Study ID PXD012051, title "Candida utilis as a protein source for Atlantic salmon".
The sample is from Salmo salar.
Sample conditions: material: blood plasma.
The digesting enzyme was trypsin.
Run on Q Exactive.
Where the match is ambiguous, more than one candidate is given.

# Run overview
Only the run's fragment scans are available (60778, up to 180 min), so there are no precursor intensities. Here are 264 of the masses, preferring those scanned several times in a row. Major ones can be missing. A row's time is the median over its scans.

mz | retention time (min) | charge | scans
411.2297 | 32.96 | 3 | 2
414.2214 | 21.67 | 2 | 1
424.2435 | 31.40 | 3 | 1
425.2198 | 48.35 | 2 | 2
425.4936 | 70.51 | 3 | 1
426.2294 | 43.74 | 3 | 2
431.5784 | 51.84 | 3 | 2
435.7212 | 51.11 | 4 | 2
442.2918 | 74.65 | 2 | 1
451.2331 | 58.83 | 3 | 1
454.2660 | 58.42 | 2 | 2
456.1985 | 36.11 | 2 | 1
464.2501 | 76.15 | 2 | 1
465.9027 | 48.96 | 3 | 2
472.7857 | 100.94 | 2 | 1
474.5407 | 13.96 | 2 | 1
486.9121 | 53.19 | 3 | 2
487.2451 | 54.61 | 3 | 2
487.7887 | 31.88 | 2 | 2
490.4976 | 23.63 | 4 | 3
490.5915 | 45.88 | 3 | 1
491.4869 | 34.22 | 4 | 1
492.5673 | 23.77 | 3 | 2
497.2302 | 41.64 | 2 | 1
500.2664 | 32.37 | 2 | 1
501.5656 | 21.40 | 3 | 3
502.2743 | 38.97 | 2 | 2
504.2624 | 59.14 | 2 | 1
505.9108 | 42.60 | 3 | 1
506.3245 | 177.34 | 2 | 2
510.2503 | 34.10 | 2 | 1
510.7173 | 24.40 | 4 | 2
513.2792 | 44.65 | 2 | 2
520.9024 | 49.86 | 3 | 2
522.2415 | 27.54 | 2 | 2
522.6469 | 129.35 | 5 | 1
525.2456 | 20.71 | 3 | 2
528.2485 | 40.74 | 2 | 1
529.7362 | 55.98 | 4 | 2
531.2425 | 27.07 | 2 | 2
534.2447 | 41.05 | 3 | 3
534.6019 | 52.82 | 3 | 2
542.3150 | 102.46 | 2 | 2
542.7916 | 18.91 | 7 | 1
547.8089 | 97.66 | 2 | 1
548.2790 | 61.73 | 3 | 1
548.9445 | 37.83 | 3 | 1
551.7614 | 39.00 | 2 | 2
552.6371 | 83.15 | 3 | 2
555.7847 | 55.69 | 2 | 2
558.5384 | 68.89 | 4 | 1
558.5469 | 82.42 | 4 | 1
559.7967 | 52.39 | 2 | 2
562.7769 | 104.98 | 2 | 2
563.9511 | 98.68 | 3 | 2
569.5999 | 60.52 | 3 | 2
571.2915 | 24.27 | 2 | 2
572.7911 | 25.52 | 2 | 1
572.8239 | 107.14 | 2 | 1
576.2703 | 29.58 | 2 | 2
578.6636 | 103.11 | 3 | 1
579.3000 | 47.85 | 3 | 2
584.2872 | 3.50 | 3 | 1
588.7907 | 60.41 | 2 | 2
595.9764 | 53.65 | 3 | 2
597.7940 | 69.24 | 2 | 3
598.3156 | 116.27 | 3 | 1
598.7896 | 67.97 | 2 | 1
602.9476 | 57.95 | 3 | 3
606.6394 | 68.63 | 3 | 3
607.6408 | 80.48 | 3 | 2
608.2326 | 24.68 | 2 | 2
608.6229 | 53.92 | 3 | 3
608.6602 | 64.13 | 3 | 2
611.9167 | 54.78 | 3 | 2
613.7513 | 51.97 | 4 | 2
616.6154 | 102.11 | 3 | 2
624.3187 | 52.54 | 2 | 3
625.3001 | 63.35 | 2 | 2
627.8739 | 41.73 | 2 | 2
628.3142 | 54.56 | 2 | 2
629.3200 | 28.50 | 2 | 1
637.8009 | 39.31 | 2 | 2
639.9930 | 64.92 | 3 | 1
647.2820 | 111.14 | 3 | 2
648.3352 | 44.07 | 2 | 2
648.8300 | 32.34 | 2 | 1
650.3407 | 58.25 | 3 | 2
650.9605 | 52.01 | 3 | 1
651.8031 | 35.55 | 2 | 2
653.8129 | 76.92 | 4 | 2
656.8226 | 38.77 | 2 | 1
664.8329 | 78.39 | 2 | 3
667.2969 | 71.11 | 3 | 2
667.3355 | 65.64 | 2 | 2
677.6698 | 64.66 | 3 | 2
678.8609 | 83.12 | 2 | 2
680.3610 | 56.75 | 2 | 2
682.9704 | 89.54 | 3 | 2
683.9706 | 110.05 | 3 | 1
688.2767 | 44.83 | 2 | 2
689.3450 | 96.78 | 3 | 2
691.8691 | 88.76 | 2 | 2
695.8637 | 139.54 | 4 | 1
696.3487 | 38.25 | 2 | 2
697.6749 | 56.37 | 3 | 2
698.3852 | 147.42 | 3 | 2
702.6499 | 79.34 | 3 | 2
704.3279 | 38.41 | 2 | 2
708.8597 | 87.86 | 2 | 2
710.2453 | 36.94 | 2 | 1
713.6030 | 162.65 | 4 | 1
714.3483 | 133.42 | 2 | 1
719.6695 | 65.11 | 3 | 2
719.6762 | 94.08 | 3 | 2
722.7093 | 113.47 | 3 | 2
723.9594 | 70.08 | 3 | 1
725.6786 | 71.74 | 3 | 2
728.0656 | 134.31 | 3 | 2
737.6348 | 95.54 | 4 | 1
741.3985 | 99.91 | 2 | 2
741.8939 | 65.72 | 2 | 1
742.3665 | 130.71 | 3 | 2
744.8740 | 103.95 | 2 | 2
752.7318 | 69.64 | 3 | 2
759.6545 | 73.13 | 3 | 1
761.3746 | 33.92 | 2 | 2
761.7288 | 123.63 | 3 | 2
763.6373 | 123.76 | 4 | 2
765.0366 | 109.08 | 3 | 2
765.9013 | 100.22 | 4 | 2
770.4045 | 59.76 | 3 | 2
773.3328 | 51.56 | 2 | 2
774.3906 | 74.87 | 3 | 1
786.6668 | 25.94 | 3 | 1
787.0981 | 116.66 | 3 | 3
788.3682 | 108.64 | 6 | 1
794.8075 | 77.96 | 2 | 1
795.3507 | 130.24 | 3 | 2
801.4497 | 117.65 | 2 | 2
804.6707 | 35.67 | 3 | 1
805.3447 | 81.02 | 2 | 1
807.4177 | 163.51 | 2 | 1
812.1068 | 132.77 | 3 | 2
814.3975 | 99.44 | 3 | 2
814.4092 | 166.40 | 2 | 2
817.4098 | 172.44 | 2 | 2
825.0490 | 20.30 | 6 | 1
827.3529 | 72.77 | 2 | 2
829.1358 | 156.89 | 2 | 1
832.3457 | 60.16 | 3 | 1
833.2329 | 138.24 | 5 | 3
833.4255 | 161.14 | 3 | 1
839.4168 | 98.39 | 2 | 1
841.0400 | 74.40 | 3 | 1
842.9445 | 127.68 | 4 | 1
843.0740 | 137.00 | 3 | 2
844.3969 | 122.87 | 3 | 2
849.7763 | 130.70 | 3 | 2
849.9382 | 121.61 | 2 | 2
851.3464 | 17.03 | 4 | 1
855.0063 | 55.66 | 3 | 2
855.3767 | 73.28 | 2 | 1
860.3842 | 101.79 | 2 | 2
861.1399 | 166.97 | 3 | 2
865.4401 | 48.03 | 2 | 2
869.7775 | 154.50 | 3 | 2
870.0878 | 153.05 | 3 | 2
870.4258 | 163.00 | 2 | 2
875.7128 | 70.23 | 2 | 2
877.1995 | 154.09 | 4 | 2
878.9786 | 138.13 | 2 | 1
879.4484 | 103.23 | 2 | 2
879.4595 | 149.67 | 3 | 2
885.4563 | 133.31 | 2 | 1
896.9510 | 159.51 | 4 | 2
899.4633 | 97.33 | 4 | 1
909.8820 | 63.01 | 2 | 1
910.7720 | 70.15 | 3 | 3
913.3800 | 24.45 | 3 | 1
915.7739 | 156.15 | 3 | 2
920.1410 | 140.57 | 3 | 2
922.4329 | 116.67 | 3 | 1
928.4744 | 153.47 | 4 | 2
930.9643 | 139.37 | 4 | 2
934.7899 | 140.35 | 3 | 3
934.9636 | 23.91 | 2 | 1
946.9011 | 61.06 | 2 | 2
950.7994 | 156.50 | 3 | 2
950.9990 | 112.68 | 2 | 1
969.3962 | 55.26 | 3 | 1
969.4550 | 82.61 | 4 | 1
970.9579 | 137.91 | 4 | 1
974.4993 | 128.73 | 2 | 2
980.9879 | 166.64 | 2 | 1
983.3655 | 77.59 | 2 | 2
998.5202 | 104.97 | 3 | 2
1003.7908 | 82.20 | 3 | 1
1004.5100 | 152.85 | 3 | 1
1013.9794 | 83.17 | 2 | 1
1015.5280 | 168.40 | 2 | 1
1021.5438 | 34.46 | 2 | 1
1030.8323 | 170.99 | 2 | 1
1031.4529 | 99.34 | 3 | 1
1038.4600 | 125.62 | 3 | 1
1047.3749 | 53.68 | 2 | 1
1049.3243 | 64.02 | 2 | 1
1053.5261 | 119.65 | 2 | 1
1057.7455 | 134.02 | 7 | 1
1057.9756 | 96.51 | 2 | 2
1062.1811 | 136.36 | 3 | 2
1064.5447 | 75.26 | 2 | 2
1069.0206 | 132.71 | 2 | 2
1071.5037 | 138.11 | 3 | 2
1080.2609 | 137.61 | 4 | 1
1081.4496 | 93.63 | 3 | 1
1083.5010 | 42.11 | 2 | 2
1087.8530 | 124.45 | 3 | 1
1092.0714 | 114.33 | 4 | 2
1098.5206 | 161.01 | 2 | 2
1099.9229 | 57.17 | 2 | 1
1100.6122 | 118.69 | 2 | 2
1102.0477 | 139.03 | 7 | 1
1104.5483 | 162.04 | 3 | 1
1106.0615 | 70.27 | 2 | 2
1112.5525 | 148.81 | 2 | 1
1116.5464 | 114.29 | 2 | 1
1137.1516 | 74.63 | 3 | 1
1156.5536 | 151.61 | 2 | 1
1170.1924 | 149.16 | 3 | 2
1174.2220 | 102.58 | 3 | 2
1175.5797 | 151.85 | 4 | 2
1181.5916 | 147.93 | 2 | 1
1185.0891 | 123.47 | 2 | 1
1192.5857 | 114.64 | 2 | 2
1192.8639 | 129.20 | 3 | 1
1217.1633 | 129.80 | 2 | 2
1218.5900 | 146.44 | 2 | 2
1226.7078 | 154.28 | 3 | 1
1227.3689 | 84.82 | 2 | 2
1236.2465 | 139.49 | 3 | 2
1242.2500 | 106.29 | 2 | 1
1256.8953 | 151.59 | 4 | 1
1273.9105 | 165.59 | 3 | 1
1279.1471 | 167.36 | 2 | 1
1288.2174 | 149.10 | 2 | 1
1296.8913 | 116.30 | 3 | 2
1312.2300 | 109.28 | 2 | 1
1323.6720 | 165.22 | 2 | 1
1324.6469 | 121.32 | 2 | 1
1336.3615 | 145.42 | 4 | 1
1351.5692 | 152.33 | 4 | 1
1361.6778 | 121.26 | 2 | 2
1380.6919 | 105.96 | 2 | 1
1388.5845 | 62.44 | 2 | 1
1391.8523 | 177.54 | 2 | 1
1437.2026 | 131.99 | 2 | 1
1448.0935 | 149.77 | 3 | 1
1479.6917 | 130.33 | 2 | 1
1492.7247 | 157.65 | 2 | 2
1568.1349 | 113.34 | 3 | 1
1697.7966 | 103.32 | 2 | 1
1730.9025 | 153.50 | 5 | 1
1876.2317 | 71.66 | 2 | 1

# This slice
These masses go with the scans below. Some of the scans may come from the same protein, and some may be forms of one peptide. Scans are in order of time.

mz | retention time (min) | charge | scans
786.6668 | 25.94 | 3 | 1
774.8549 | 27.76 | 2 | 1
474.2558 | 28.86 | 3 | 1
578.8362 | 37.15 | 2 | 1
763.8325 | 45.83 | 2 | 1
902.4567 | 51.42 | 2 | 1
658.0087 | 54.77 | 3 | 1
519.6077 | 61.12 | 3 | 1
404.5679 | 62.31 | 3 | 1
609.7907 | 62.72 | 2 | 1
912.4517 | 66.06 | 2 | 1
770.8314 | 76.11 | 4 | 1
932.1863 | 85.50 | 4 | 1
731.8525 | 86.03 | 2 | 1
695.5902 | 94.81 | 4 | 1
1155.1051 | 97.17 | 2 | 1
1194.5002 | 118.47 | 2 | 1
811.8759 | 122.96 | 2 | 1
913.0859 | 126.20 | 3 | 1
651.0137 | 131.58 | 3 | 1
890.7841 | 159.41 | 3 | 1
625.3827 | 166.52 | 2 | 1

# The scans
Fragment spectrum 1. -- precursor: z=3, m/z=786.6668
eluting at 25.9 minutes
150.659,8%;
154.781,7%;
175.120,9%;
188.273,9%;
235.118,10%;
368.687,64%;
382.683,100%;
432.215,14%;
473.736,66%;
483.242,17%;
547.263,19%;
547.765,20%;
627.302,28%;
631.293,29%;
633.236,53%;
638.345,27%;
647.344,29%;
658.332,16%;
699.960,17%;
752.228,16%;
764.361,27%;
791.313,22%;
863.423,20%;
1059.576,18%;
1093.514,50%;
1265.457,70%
Candidates, best first:
  RVC[Carbamidomethyl]PGGHVTEPC[Carbamidomethyl]GC[Carbamidomethyl]C[Carbamidomethyl]PQC[Carbamidomethyl]AR	90%
Fragment matches:
y1 175.120
b7^2 382.683
b8^2 432.215
b9-18^2 473.736
b10^2 547.263
b10^2+i 547.765
b6 627.302
y5 631.293
y10^2 633.236
b7 764.361
y6 791.313
b8 863.423
b10 1093.514
y10 1265.457

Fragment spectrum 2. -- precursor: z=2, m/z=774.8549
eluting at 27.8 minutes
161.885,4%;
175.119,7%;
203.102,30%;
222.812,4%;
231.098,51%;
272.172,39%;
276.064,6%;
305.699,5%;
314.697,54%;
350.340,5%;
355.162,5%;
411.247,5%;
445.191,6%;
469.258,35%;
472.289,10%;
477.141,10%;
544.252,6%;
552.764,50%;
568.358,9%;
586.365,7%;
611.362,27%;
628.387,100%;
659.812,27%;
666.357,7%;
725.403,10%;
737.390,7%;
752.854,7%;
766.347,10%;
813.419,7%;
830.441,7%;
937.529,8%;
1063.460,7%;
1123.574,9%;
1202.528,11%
Candidates, best first:
  TEVDC[Carbamidomethyl]NSN[Deamidated]SLRPR	99%
Fragment matches:
y1 175.119
a2 203.102
b2 231.098
y2 272.172
int. DC[Carbamidomethyl] 276.064
y3-17 411.247
b4 445.191
int. DC[Carbamidomethyl]NS 477.141
y9-17^2 544.252
y9^2 552.764
y5-17 611.362
y5 628.387
y11^2 659.812
y6-18 725.403
precursor-17^2 766.347
y7-17 813.419
y7 830.441
y10-17 1202.528

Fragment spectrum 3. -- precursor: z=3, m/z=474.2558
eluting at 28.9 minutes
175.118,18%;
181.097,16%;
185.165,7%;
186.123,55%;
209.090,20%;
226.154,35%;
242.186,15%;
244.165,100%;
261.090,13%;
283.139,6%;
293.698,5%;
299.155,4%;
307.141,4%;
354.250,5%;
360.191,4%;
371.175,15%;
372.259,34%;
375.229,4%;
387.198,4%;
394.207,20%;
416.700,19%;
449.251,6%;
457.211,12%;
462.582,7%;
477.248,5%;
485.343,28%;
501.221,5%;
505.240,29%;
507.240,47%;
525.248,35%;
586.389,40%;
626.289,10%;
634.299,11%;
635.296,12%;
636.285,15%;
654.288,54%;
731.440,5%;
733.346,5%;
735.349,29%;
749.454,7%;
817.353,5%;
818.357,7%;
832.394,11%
Candidates, best first:
  EPGKMEYTLKPK	90%
Fragment matches:
int. GK 186.123
b2-18 209.090
y2-18 226.154
int. LK 242.186
y2 244.165
int. ME 261.090
y5^2 293.698
y3-18 354.250
y3 372.259
y6^2 375.229
b4-18 394.207
y4 485.343
int. EYTL 507.240
b9^2 525.248
y5 586.389
b6-18 654.288
y6-18 731.440
y6 749.454
b7-18 817.353

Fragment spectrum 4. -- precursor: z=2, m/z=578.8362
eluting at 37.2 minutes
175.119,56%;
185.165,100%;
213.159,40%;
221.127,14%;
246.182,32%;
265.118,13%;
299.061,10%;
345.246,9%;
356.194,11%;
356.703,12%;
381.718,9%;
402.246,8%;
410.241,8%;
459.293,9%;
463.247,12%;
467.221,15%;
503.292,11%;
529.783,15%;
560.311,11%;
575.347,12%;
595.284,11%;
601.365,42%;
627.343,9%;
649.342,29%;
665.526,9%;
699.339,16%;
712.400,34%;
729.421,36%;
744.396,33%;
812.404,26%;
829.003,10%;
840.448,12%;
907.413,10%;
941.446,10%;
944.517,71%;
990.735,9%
Candidates, best first:
  VLSQQAANVVK	99%
Fragment matches:
a2 185.165
b2 213.159
y2 246.182
y3 345.246
int. AANV 356.194
y7-17^2 356.703
b4-18 410.241
y4 459.293
y6 601.365
b6 627.343
y7-17 712.400
y7 729.421
y8-17 840.448
y9 944.517

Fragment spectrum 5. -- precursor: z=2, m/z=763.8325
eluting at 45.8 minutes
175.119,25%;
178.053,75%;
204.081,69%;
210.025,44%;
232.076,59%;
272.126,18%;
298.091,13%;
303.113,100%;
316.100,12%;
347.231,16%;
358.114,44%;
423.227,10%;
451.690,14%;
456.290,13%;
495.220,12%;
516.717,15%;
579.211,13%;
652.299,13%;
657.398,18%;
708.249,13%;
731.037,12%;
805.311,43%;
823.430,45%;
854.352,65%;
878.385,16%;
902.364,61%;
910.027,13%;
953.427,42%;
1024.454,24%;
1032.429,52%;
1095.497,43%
Candidates, best first: not identified

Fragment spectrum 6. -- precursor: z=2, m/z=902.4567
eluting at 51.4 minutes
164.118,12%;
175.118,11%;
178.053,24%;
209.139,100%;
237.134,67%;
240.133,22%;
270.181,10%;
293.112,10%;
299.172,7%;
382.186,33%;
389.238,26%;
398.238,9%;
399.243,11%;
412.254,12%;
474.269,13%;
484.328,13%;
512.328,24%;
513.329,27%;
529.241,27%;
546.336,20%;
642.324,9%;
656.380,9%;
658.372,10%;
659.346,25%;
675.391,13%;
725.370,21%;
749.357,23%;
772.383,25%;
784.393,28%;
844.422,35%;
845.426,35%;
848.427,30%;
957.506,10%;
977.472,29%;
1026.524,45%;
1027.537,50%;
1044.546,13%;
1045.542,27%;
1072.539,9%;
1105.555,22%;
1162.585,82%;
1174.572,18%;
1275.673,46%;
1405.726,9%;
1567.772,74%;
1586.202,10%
Candidates, best first:
  HVYEIGKEVTLAC[Carbamidomethyl]ER	99%
Fragment matches:
y1 175.118
a2 209.139
b2 237.134
int. YE 293.112
b3-18 382.186
b4 529.241
b5 642.324
y6 749.357
y13^2 784.393
y7 848.427
y8 977.472
y9 1105.555
y10 1162.585
y11 1275.673
y13 1567.772

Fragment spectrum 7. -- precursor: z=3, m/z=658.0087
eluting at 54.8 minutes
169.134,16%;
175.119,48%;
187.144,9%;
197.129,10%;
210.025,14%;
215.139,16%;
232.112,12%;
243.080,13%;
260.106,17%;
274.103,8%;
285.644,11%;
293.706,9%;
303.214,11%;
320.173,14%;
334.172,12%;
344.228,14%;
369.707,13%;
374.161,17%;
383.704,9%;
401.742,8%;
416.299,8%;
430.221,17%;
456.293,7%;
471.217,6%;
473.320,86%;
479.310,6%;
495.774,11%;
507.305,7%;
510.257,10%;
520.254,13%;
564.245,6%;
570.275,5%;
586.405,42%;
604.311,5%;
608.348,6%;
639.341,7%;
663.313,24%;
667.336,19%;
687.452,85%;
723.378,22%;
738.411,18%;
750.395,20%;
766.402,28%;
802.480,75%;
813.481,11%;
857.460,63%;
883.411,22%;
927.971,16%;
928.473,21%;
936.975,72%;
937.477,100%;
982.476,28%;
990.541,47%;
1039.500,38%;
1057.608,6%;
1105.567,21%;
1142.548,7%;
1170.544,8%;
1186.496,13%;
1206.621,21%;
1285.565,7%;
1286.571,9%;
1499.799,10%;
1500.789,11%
Candidates, best first:
  VC[Carbamidomethyl]GRPPVTDGMDTLGLKR	99%
Fragment matches:
int. PV-28 169.134
y1 175.119
int. TL-28 187.144
int. PV 197.129
int. TL 215.139
a2 232.112
b2 260.106
int. TDG 274.103
b5^2 285.644
y5^2 293.706
y2 303.214
b6^2 334.172
y6^2 344.228
int. C[Carbamidomethyl]GR 374.161
b7^2 383.704
y7^2 401.742
y3 416.299
y4-17 456.293
int. C[Carbamidomethyl]GRP 471.217
y4 473.320
y9^2 495.774
int. PPVTD 510.257
b10^2 520.254
y5 586.405
a6 639.341
b6 667.336
y6 687.452
a7 738.411
y14^2 750.395
b7 766.402
y7 802.480
y17-18^2 927.971
y17-18^2+i 928.473
y17^2 936.975
y17^2+i 937.477
b9 982.476
y9 990.541
b10 1039.500
y10 1105.567
a11 1142.548
b11 1170.544
y11 1206.621
b12 1285.565
b12+i 1286.571
y14 1499.799

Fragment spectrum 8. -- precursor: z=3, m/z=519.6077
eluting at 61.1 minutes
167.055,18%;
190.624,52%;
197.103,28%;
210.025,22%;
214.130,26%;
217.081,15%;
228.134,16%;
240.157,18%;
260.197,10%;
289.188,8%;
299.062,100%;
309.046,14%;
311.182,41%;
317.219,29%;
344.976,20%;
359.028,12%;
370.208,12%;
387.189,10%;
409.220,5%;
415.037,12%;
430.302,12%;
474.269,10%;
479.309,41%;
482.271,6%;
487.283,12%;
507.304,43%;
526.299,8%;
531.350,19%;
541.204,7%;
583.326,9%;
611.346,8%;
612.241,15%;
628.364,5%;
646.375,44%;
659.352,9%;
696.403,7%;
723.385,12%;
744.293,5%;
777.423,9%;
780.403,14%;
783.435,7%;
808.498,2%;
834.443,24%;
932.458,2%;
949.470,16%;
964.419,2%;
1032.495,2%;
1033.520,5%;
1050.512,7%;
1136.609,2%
Candidates, best first:
  GRPPVTDGMDTLGLK	99%
Fragment matches:
b2-17 197.103
b2 214.130
int. TD 217.081
y2 260.197
b3 311.182
y3 317.219
int. DTLG 387.189
y4 430.302
a5 479.309
b5 507.304
y5 531.350
y6-18 628.364
y6 646.375
b7 723.385
y7 777.423
b8 780.403
y8 834.443
y9 949.470
y10-18 1032.495
y10 1050.512

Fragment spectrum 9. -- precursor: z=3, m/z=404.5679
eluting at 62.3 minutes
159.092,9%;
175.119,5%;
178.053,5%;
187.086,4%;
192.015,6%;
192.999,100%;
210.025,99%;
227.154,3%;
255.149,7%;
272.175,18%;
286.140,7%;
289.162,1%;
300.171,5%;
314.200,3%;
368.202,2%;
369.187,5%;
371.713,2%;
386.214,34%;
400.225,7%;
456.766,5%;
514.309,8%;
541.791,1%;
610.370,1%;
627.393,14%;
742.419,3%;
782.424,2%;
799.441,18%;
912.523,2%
Candidates, best first:
  IWIGDLKPNR	99%
Fragment matches:
imm. W 159.092
y1 175.119
a2 272.175
int. IGD 286.140
y2 289.162
b2 300.171
y5^2 314.200
y3-18 368.202
y3-17 369.187
y6^2 371.713
y3 386.214
y7^2 400.225
y8^2 456.766
y4 514.309
y5-17 610.370
y5 627.393
y6 742.419
y7 799.441
y8 912.523

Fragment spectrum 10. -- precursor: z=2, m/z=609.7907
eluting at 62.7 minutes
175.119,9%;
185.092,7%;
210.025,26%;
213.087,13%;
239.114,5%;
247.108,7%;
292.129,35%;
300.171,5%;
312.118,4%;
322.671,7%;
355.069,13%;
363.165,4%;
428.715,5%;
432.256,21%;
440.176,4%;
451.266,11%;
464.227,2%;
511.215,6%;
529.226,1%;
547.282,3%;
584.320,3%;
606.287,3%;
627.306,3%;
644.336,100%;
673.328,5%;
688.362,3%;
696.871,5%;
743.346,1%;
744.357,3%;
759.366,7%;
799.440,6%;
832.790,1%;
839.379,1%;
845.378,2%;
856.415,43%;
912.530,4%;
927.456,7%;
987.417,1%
Candidates, best first:
  SGFAPDPDSLGR	99%
Fragment matches:
y1 175.119
int. PD-28 185.092
int. PD 213.087
b3 292.129
y6^2 322.671
b4 363.165
y8^2 428.715
y4 432.256
y9^2 464.227
y5 547.282
y6-17 627.306
y6 644.336
y7 759.366
y8-17 839.379
y8 856.415
y9 927.456

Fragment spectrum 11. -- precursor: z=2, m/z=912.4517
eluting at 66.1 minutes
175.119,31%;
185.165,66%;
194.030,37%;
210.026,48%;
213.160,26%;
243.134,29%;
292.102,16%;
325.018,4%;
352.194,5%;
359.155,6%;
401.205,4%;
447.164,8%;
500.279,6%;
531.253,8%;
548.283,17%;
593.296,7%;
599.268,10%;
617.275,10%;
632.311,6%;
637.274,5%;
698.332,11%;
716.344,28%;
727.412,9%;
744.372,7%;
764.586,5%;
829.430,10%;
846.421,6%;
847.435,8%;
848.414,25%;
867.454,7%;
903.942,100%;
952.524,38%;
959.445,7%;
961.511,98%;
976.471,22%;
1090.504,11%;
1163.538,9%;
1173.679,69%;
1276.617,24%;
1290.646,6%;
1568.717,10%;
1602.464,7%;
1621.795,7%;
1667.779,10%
Candidates, best first:
  RVYEIGEEVTLAC[Carbamidomethyl]ER	99%
Fragment matches:
y1 175.119
y3-17 447.164
b4-17 531.253
b4 548.283
b7-18 829.430
b7 847.435
y7 848.414
precursor-17^2 903.942
b8-17 959.445
b8 976.471
y10 1163.538
y11 1276.617
y13 1568.717
y14 1667.779

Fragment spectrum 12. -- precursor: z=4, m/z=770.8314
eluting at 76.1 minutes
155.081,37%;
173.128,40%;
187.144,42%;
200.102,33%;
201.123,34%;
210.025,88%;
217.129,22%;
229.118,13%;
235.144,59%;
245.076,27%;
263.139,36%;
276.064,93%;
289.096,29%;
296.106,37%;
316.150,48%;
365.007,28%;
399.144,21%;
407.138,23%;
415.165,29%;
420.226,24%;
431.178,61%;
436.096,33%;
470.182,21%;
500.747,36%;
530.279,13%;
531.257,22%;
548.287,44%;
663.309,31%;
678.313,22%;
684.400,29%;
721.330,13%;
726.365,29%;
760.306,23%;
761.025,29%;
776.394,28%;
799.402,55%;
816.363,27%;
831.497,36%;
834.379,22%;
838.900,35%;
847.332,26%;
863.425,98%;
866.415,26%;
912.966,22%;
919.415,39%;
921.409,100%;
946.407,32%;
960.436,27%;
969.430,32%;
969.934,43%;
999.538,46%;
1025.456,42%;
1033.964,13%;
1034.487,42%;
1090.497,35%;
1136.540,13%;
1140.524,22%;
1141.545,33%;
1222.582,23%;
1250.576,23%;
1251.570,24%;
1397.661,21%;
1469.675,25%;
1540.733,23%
Candidates, best first:
  AGAC[Carbamidomethyl]DC[Carbamidomethyl]YTLQTC[Carbamidomethyl]HAAFSYHSLDQC[Carbamidomethyl]LK isolated at M+3	80%
  AGAC[Carbamidomethyl]DC[Carbamidomethyl]YTLQ[Deamidated]TC[Carbamidomethyl]HAAFSYHSLDQC[Carbamidomethyl]LK isolated at M+2	10%
Deamidation and a 13C precursor both add about 1 Da.
Fragment matches (best match):
b3 200.102
int. GAC[Carbamidomethyl] 289.096
int. SLD 316.150
int. TC[Carbamidomethyl]H 399.144
y3 420.226
int. C[Carbamidomethyl]DC[Carbamidomethyl] 436.096
int. TC[Carbamidomethyl]HA 470.182
y8^2 500.747
y4-17 531.257
y4 548.287
y5 663.309
y6 776.394
y14^2 838.900
y7 863.425
y16-18^2 960.436
y16^2 969.430
y16^2+i 969.934
y19^2 1140.524
y10 1250.576
y10+i 1251.570
y11 1397.661

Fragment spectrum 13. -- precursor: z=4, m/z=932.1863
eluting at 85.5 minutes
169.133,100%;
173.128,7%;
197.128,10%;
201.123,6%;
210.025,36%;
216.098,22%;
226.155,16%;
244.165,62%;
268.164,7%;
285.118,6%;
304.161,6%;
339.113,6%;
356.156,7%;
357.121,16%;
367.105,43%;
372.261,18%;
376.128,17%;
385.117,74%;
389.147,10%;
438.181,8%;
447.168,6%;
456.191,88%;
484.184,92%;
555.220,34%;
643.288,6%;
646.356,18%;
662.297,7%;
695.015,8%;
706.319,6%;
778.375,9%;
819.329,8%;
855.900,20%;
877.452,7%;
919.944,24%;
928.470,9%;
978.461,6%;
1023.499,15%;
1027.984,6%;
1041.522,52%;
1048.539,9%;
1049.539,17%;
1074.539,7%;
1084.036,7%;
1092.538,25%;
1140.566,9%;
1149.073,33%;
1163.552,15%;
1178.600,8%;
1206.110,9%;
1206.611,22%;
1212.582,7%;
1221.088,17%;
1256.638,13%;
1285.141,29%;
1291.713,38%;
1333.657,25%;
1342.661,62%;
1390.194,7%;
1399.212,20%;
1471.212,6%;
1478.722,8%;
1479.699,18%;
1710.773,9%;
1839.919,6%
Candidates, best first:
  C[Pyro-carbamidomethyl]GSPVASQC[Carbamidomethyl]IDGTLNTPEC[Carbamidomethyl]FKEPGKMEYTLKPK	35%
  something else	65%
Fragment matches:
y2-18 226.155
y2 244.165
int. PVA 268.164
a4 357.121
b4-18 367.105
y3 372.261
int. SQC[Carbamidomethyl] 376.128
b4 385.117
int. C[Carbamidomethyl]ID 389.147
a5 456.191
b5 484.184
b6 555.220
int. PVASQC[Carbamidomethyl] 643.288
y11^2 646.356
int. PEC[Carbamidomethyl]FK 662.297
int. PGKMEY 706.319
y15^2 928.470
y17^2 1041.522
y19-17^2 1140.566
y19^2 1149.073
y11 1291.713
y23-17^2 1333.657
y24-17^2 1390.194
y25^2 1478.722

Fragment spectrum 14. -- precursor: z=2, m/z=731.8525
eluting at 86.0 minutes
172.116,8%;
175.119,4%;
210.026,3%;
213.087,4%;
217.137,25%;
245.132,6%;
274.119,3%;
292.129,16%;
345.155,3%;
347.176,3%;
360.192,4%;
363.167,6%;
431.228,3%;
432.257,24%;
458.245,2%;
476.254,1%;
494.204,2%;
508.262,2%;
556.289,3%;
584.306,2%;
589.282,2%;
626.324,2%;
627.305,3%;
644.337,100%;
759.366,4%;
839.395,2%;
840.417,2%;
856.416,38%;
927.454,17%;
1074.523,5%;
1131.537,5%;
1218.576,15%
Against scan 10, the neutral mass is about 244.12 Da heavier. The peaks in common include scan 10's y1, y4, y6, y7, y8 and y9.
Candidates, best first:
  MLSGFAPDPDSLGR	99%
Fragment matches:
y1 175.119
int. PD 213.087
a2 217.137
b2 245.132
int. SGF-18 274.119
int. SGF 292.129
int. SGFA 363.167
y4 432.257
b6-18 589.282
y6-18 626.324
y6-17 627.305
y6 644.337
y7 759.366
y8-17 839.395
y8 856.416
y9 927.454
y10 1074.523
y11 1131.537
y12 1218.576

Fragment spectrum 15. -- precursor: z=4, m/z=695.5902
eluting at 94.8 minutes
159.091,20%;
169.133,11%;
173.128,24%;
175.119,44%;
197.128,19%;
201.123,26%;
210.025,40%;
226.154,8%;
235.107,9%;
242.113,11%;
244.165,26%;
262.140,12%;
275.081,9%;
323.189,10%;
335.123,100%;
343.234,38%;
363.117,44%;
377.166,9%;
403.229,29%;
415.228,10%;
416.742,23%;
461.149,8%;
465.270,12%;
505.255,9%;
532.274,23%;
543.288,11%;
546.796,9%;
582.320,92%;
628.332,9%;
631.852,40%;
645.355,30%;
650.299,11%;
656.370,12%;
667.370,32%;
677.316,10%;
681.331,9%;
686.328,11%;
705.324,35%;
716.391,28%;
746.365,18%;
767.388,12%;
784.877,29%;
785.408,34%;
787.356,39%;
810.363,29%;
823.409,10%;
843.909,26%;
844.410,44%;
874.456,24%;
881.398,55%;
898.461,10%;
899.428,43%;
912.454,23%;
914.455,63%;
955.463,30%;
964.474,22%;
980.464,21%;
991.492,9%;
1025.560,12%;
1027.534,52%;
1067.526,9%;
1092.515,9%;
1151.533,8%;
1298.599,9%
Candidates, best first:
  GTTGTQASFLQLFQGDHDKVEDLDR isolated at M+1	85%
  something else	15%
Fragment matches:
y1 175.119
b3-18 242.113
y3 403.229
y12-17^2 705.324
y6 746.365
y13^2 787.356
y14^2 843.909
y14^2+i 844.410
y7 874.456
y15-17^2 899.428
y16-18^2 955.463
b10 964.474
b11 1092.515
y11 1298.599

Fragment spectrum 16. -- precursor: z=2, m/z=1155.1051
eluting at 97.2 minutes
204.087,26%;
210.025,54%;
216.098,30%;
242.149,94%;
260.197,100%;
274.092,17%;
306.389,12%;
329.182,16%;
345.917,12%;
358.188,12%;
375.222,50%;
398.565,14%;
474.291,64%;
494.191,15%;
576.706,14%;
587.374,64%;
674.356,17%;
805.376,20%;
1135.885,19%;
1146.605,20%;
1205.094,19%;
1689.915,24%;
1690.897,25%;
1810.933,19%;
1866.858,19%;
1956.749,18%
Candidates, best first:
  LQSQYN[Deamidated]GKELTTNMIIVDLK	80%
  LQSQYNGKELTTN[Deamidated]MIIVDLK	10%
Fragment matches (best match):
int. QS 216.098
b2 242.149
y2 260.197
b3 329.182
y3 375.222
y4 474.291
int. SQYN[Deamidated] 494.191
y5 587.374
b14^2 805.376
y15 1689.915

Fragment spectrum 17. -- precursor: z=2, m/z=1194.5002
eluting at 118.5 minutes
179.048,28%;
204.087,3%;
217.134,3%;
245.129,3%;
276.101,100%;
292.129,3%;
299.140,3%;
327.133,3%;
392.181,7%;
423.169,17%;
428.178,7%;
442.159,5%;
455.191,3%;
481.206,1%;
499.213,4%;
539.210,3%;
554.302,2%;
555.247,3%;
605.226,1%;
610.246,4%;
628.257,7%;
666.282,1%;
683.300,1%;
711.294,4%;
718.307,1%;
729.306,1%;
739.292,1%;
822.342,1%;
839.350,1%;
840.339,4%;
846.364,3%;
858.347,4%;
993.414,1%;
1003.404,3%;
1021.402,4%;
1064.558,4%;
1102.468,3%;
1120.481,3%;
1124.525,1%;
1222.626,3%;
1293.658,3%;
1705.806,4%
Candidates, best first:
  IYDYYQPSDQAETEYVFPC[Carbamidomethyl]	90%
Fragment matches:
y1 179.048
int. FP-28 217.134
int. FP 245.129
y2 276.101
int. YQ 292.129
int. YY-28 299.140
int. YY 327.133
b3 392.181
y3 423.169
int. QPSD 428.178
int. YDY 442.159
int. YYQ 455.191
int. PSDQA 499.213
b4 555.247
int. YDYY 605.226
int. PSDQAE 628.257
b5 718.307
b6 846.364

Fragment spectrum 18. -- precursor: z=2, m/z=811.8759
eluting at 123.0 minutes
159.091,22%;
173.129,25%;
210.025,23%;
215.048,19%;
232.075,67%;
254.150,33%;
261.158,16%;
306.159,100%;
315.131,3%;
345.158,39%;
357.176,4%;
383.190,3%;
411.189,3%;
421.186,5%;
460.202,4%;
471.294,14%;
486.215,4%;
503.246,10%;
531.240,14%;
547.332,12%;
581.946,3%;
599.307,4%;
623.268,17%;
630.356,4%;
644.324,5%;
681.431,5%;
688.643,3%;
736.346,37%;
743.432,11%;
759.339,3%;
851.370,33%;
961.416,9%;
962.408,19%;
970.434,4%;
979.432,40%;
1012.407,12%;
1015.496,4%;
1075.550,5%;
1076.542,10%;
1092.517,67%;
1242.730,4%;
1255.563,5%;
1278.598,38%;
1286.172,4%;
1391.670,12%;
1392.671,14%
Candidates, best first:
  AC[Carbamidomethyl]LWLQDLAMDMR	99%
Fragment matches:
imm. W 159.091
b2 232.075
y2 306.159
b3 345.158
int. LQD 357.176
y3 421.186
int. C[Carbamidomethyl]LW 460.202
a4 503.246
b4 531.240
y5 623.268
b5 644.324
y6 736.346
y7 851.370
y8-18 961.416
y8-17 962.408
y8 979.432
y9 1092.517
y10 1278.598
y11 1391.670
y11+i 1392.671

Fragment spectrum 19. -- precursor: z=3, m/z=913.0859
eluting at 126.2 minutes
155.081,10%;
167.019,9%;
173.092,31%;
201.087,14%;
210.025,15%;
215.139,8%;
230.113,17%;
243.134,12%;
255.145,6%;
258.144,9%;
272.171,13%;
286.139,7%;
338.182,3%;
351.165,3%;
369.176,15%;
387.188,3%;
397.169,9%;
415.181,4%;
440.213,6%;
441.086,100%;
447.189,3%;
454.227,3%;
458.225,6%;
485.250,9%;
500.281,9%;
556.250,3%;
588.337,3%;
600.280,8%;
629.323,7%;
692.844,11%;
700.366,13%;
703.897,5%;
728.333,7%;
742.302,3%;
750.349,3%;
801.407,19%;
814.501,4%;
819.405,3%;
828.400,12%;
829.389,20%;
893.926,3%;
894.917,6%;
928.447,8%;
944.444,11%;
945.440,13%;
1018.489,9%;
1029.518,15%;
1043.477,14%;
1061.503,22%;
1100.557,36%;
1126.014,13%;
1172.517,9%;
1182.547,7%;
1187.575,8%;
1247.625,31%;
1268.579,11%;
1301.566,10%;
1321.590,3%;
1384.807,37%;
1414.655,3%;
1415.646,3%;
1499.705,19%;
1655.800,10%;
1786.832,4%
Candidates, best first: unassigned

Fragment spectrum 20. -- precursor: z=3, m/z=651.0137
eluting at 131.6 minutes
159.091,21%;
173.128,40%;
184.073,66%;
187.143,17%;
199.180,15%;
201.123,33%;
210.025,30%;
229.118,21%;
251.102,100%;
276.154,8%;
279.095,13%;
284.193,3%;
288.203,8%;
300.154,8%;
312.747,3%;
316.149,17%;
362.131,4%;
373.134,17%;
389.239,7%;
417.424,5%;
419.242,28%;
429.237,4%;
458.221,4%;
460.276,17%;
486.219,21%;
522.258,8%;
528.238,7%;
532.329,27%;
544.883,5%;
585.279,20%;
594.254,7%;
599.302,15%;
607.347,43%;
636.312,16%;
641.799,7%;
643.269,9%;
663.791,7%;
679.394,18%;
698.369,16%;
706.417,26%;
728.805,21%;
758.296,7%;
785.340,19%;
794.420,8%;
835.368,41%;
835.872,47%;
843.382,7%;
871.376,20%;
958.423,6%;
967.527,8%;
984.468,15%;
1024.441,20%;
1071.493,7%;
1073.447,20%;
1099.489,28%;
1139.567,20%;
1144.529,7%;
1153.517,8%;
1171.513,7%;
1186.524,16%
Candidates, best first:
  LDAGEIVIGDGGFVFALEK isolated at M+1	99%
Fragment matches:
a2 201.123
b2 229.118
y2 276.154
b3 300.154
int. DAGE 373.134
y3 389.239
a5 458.221
y4 460.276
b5 486.219
b6 599.302
y5 607.347
b7 698.369
y6 706.417
y9 967.527
y11 1139.567

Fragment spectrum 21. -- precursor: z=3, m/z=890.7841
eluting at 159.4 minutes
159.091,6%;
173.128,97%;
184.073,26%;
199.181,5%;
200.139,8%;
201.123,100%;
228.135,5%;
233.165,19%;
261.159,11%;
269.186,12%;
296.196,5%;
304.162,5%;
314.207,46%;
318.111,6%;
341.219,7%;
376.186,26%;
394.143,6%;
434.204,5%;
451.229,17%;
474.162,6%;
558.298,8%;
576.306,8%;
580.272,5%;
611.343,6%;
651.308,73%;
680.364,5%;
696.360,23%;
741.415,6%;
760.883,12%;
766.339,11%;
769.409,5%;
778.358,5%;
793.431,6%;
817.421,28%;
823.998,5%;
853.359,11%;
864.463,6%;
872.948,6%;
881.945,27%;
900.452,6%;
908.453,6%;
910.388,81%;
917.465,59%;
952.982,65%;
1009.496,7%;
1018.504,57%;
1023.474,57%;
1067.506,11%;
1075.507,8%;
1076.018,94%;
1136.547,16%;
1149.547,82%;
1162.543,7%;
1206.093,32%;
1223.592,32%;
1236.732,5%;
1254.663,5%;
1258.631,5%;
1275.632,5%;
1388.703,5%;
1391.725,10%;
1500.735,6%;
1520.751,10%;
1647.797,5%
Candidates, best first: no peptide assigned

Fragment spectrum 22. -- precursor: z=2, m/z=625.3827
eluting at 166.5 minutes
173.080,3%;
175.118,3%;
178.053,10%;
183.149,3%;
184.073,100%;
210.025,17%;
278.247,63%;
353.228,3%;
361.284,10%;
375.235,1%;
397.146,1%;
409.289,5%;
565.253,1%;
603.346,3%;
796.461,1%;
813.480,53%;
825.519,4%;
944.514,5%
Candidates, best first: no reliable match

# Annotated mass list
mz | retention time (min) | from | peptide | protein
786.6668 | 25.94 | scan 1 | RVC[Carbamidomethyl]PGGHVTEPC[Carbamidomethyl]GC[Carbamidomethyl]C[Carbamidomethyl]PQC[Carbamidomethyl]AR | Cysteine-rich motor neuron 1 protein (A0A1S3T5U8)
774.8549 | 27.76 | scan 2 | TEVDC[Carbamidomethyl]NSN[Deamidated]SLRPR | Alpha-2-macroglobulin isoform X2 (A0ABM3FAW6)
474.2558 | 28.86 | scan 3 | EPGKMEYTLKPK | Beta-2-glycoprotein 1 (A0A1S3PIP9)
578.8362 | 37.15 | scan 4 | VLSQQAANVVK | Adenylosuccinate lyase (A0A1S3R6Y8)
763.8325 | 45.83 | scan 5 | unlabelled | -
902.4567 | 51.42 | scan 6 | HVYEIGKEVTLAC[Carbamidomethyl]ER | a variant or close relative of Beta-2-glycoprotein 1 (A0A1S3PIP9)
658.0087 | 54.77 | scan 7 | VC[Carbamidomethyl]GRPPVTDGMDTLGLKR | Beta-2-glycoprotein 1 (A0A1S3PIP9)
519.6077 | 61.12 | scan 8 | GRPPVTDGMDTLGLK | Beta-2-glycoprotein 1 (A0A1S3PIP9)
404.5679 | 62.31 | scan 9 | IWIGDLKPNR | Beta-2-glycoprotein 1 (A0A1S3PIP9)
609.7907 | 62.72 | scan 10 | SGFAPDPDSLGR | Alpha-2-macroglobulin isoform X2 (A0ABM3FAW6)
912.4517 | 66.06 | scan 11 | RVYEIGEEVTLAC[Carbamidomethyl]ER | Beta-2-glycoprotein 1 (A0A1S3PIP9)
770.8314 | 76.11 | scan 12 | AGAC[Carbamidomethyl]DC[Carbamidomethyl]YTLQTC[Carbamidomethyl]HAAFSYHSLDQC[Carbamidomethyl]LK isolated at M+3 (uncertain) | Cysteine-rich motor neuron 1 protein (A0A1S3T5U8)
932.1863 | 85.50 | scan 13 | C[Pyro-carbamidomethyl]GSPVASQC[Carbamidomethyl]IDGTLNTPEC[Carbamidomethyl]FKEPGKMEYTLKPK (only a guess) | a variant or close relative of Beta-2-glycoprotein 1 (A0A1S3PIP9), if the peptide is right
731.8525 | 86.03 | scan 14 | MLSGFAPDPDSLGR | Alpha-2-macroglobulin isoform X2 (A0ABM3FAW6)
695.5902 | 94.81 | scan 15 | GTTGTQASFLQLFQGDHDKVEDLDR isolated at M+1 | Adenylosuccinate lyase (A0A1S3R6Y8)
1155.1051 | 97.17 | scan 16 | LQSQYN[Deamidated]GKELTTNMIIVDLK (uncertain) | Alpha-2-macroglobulin isoform X2 (A0ABM3FAW6)
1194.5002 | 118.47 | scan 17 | IYDYYQPSDQAETEYVFPC[Carbamidomethyl] | Alpha-2-macroglobulin isoform X2 (A0ABM3FAW6)
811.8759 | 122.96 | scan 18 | AC[Carbamidomethyl]LWLQDLAMDMR | Adenylosuccinate lyase (A0A1S3R6Y8)
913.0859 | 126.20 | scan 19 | unlabelled | -
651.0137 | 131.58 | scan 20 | LDAGEIVIGDGGFVFALEK isolated at M+1 | bhmt
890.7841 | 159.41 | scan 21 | unlabelled | -
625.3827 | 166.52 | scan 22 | unlabelled | -

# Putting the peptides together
- Scans 1 and 12: 2 peptides of Cysteine-rich motor neuron 1 protein (LOC106613828, A0A1S3T5U8). These scans cover residues 84-103 and 168-193 of its 329 residues.
- Scans 2, 10, 14, 16 and 17: 5 peptides of Alpha-2-macroglobulin isoform X2 (LOC106612536, A0ABM3FAW6). These scans cover residues 1342-1354, 1359-1392 and 1444-1462 of its 1463 residues.
- Scans 3, 6, 7, 8, 9 and 11: 6 peptides of Beta-2-glycoprotein 1 (LOC106585643, A0A1S3PIP9) or of its close relatives. Scan 13 may belong here too.
- Scans 4, 15 and 18: 3 peptides of Adenylosuccinate lyase (LOC106600892, A0A1S3R6Y8). These scans cover residues 166-178, 194-218 and 399-409 of its 478 residues.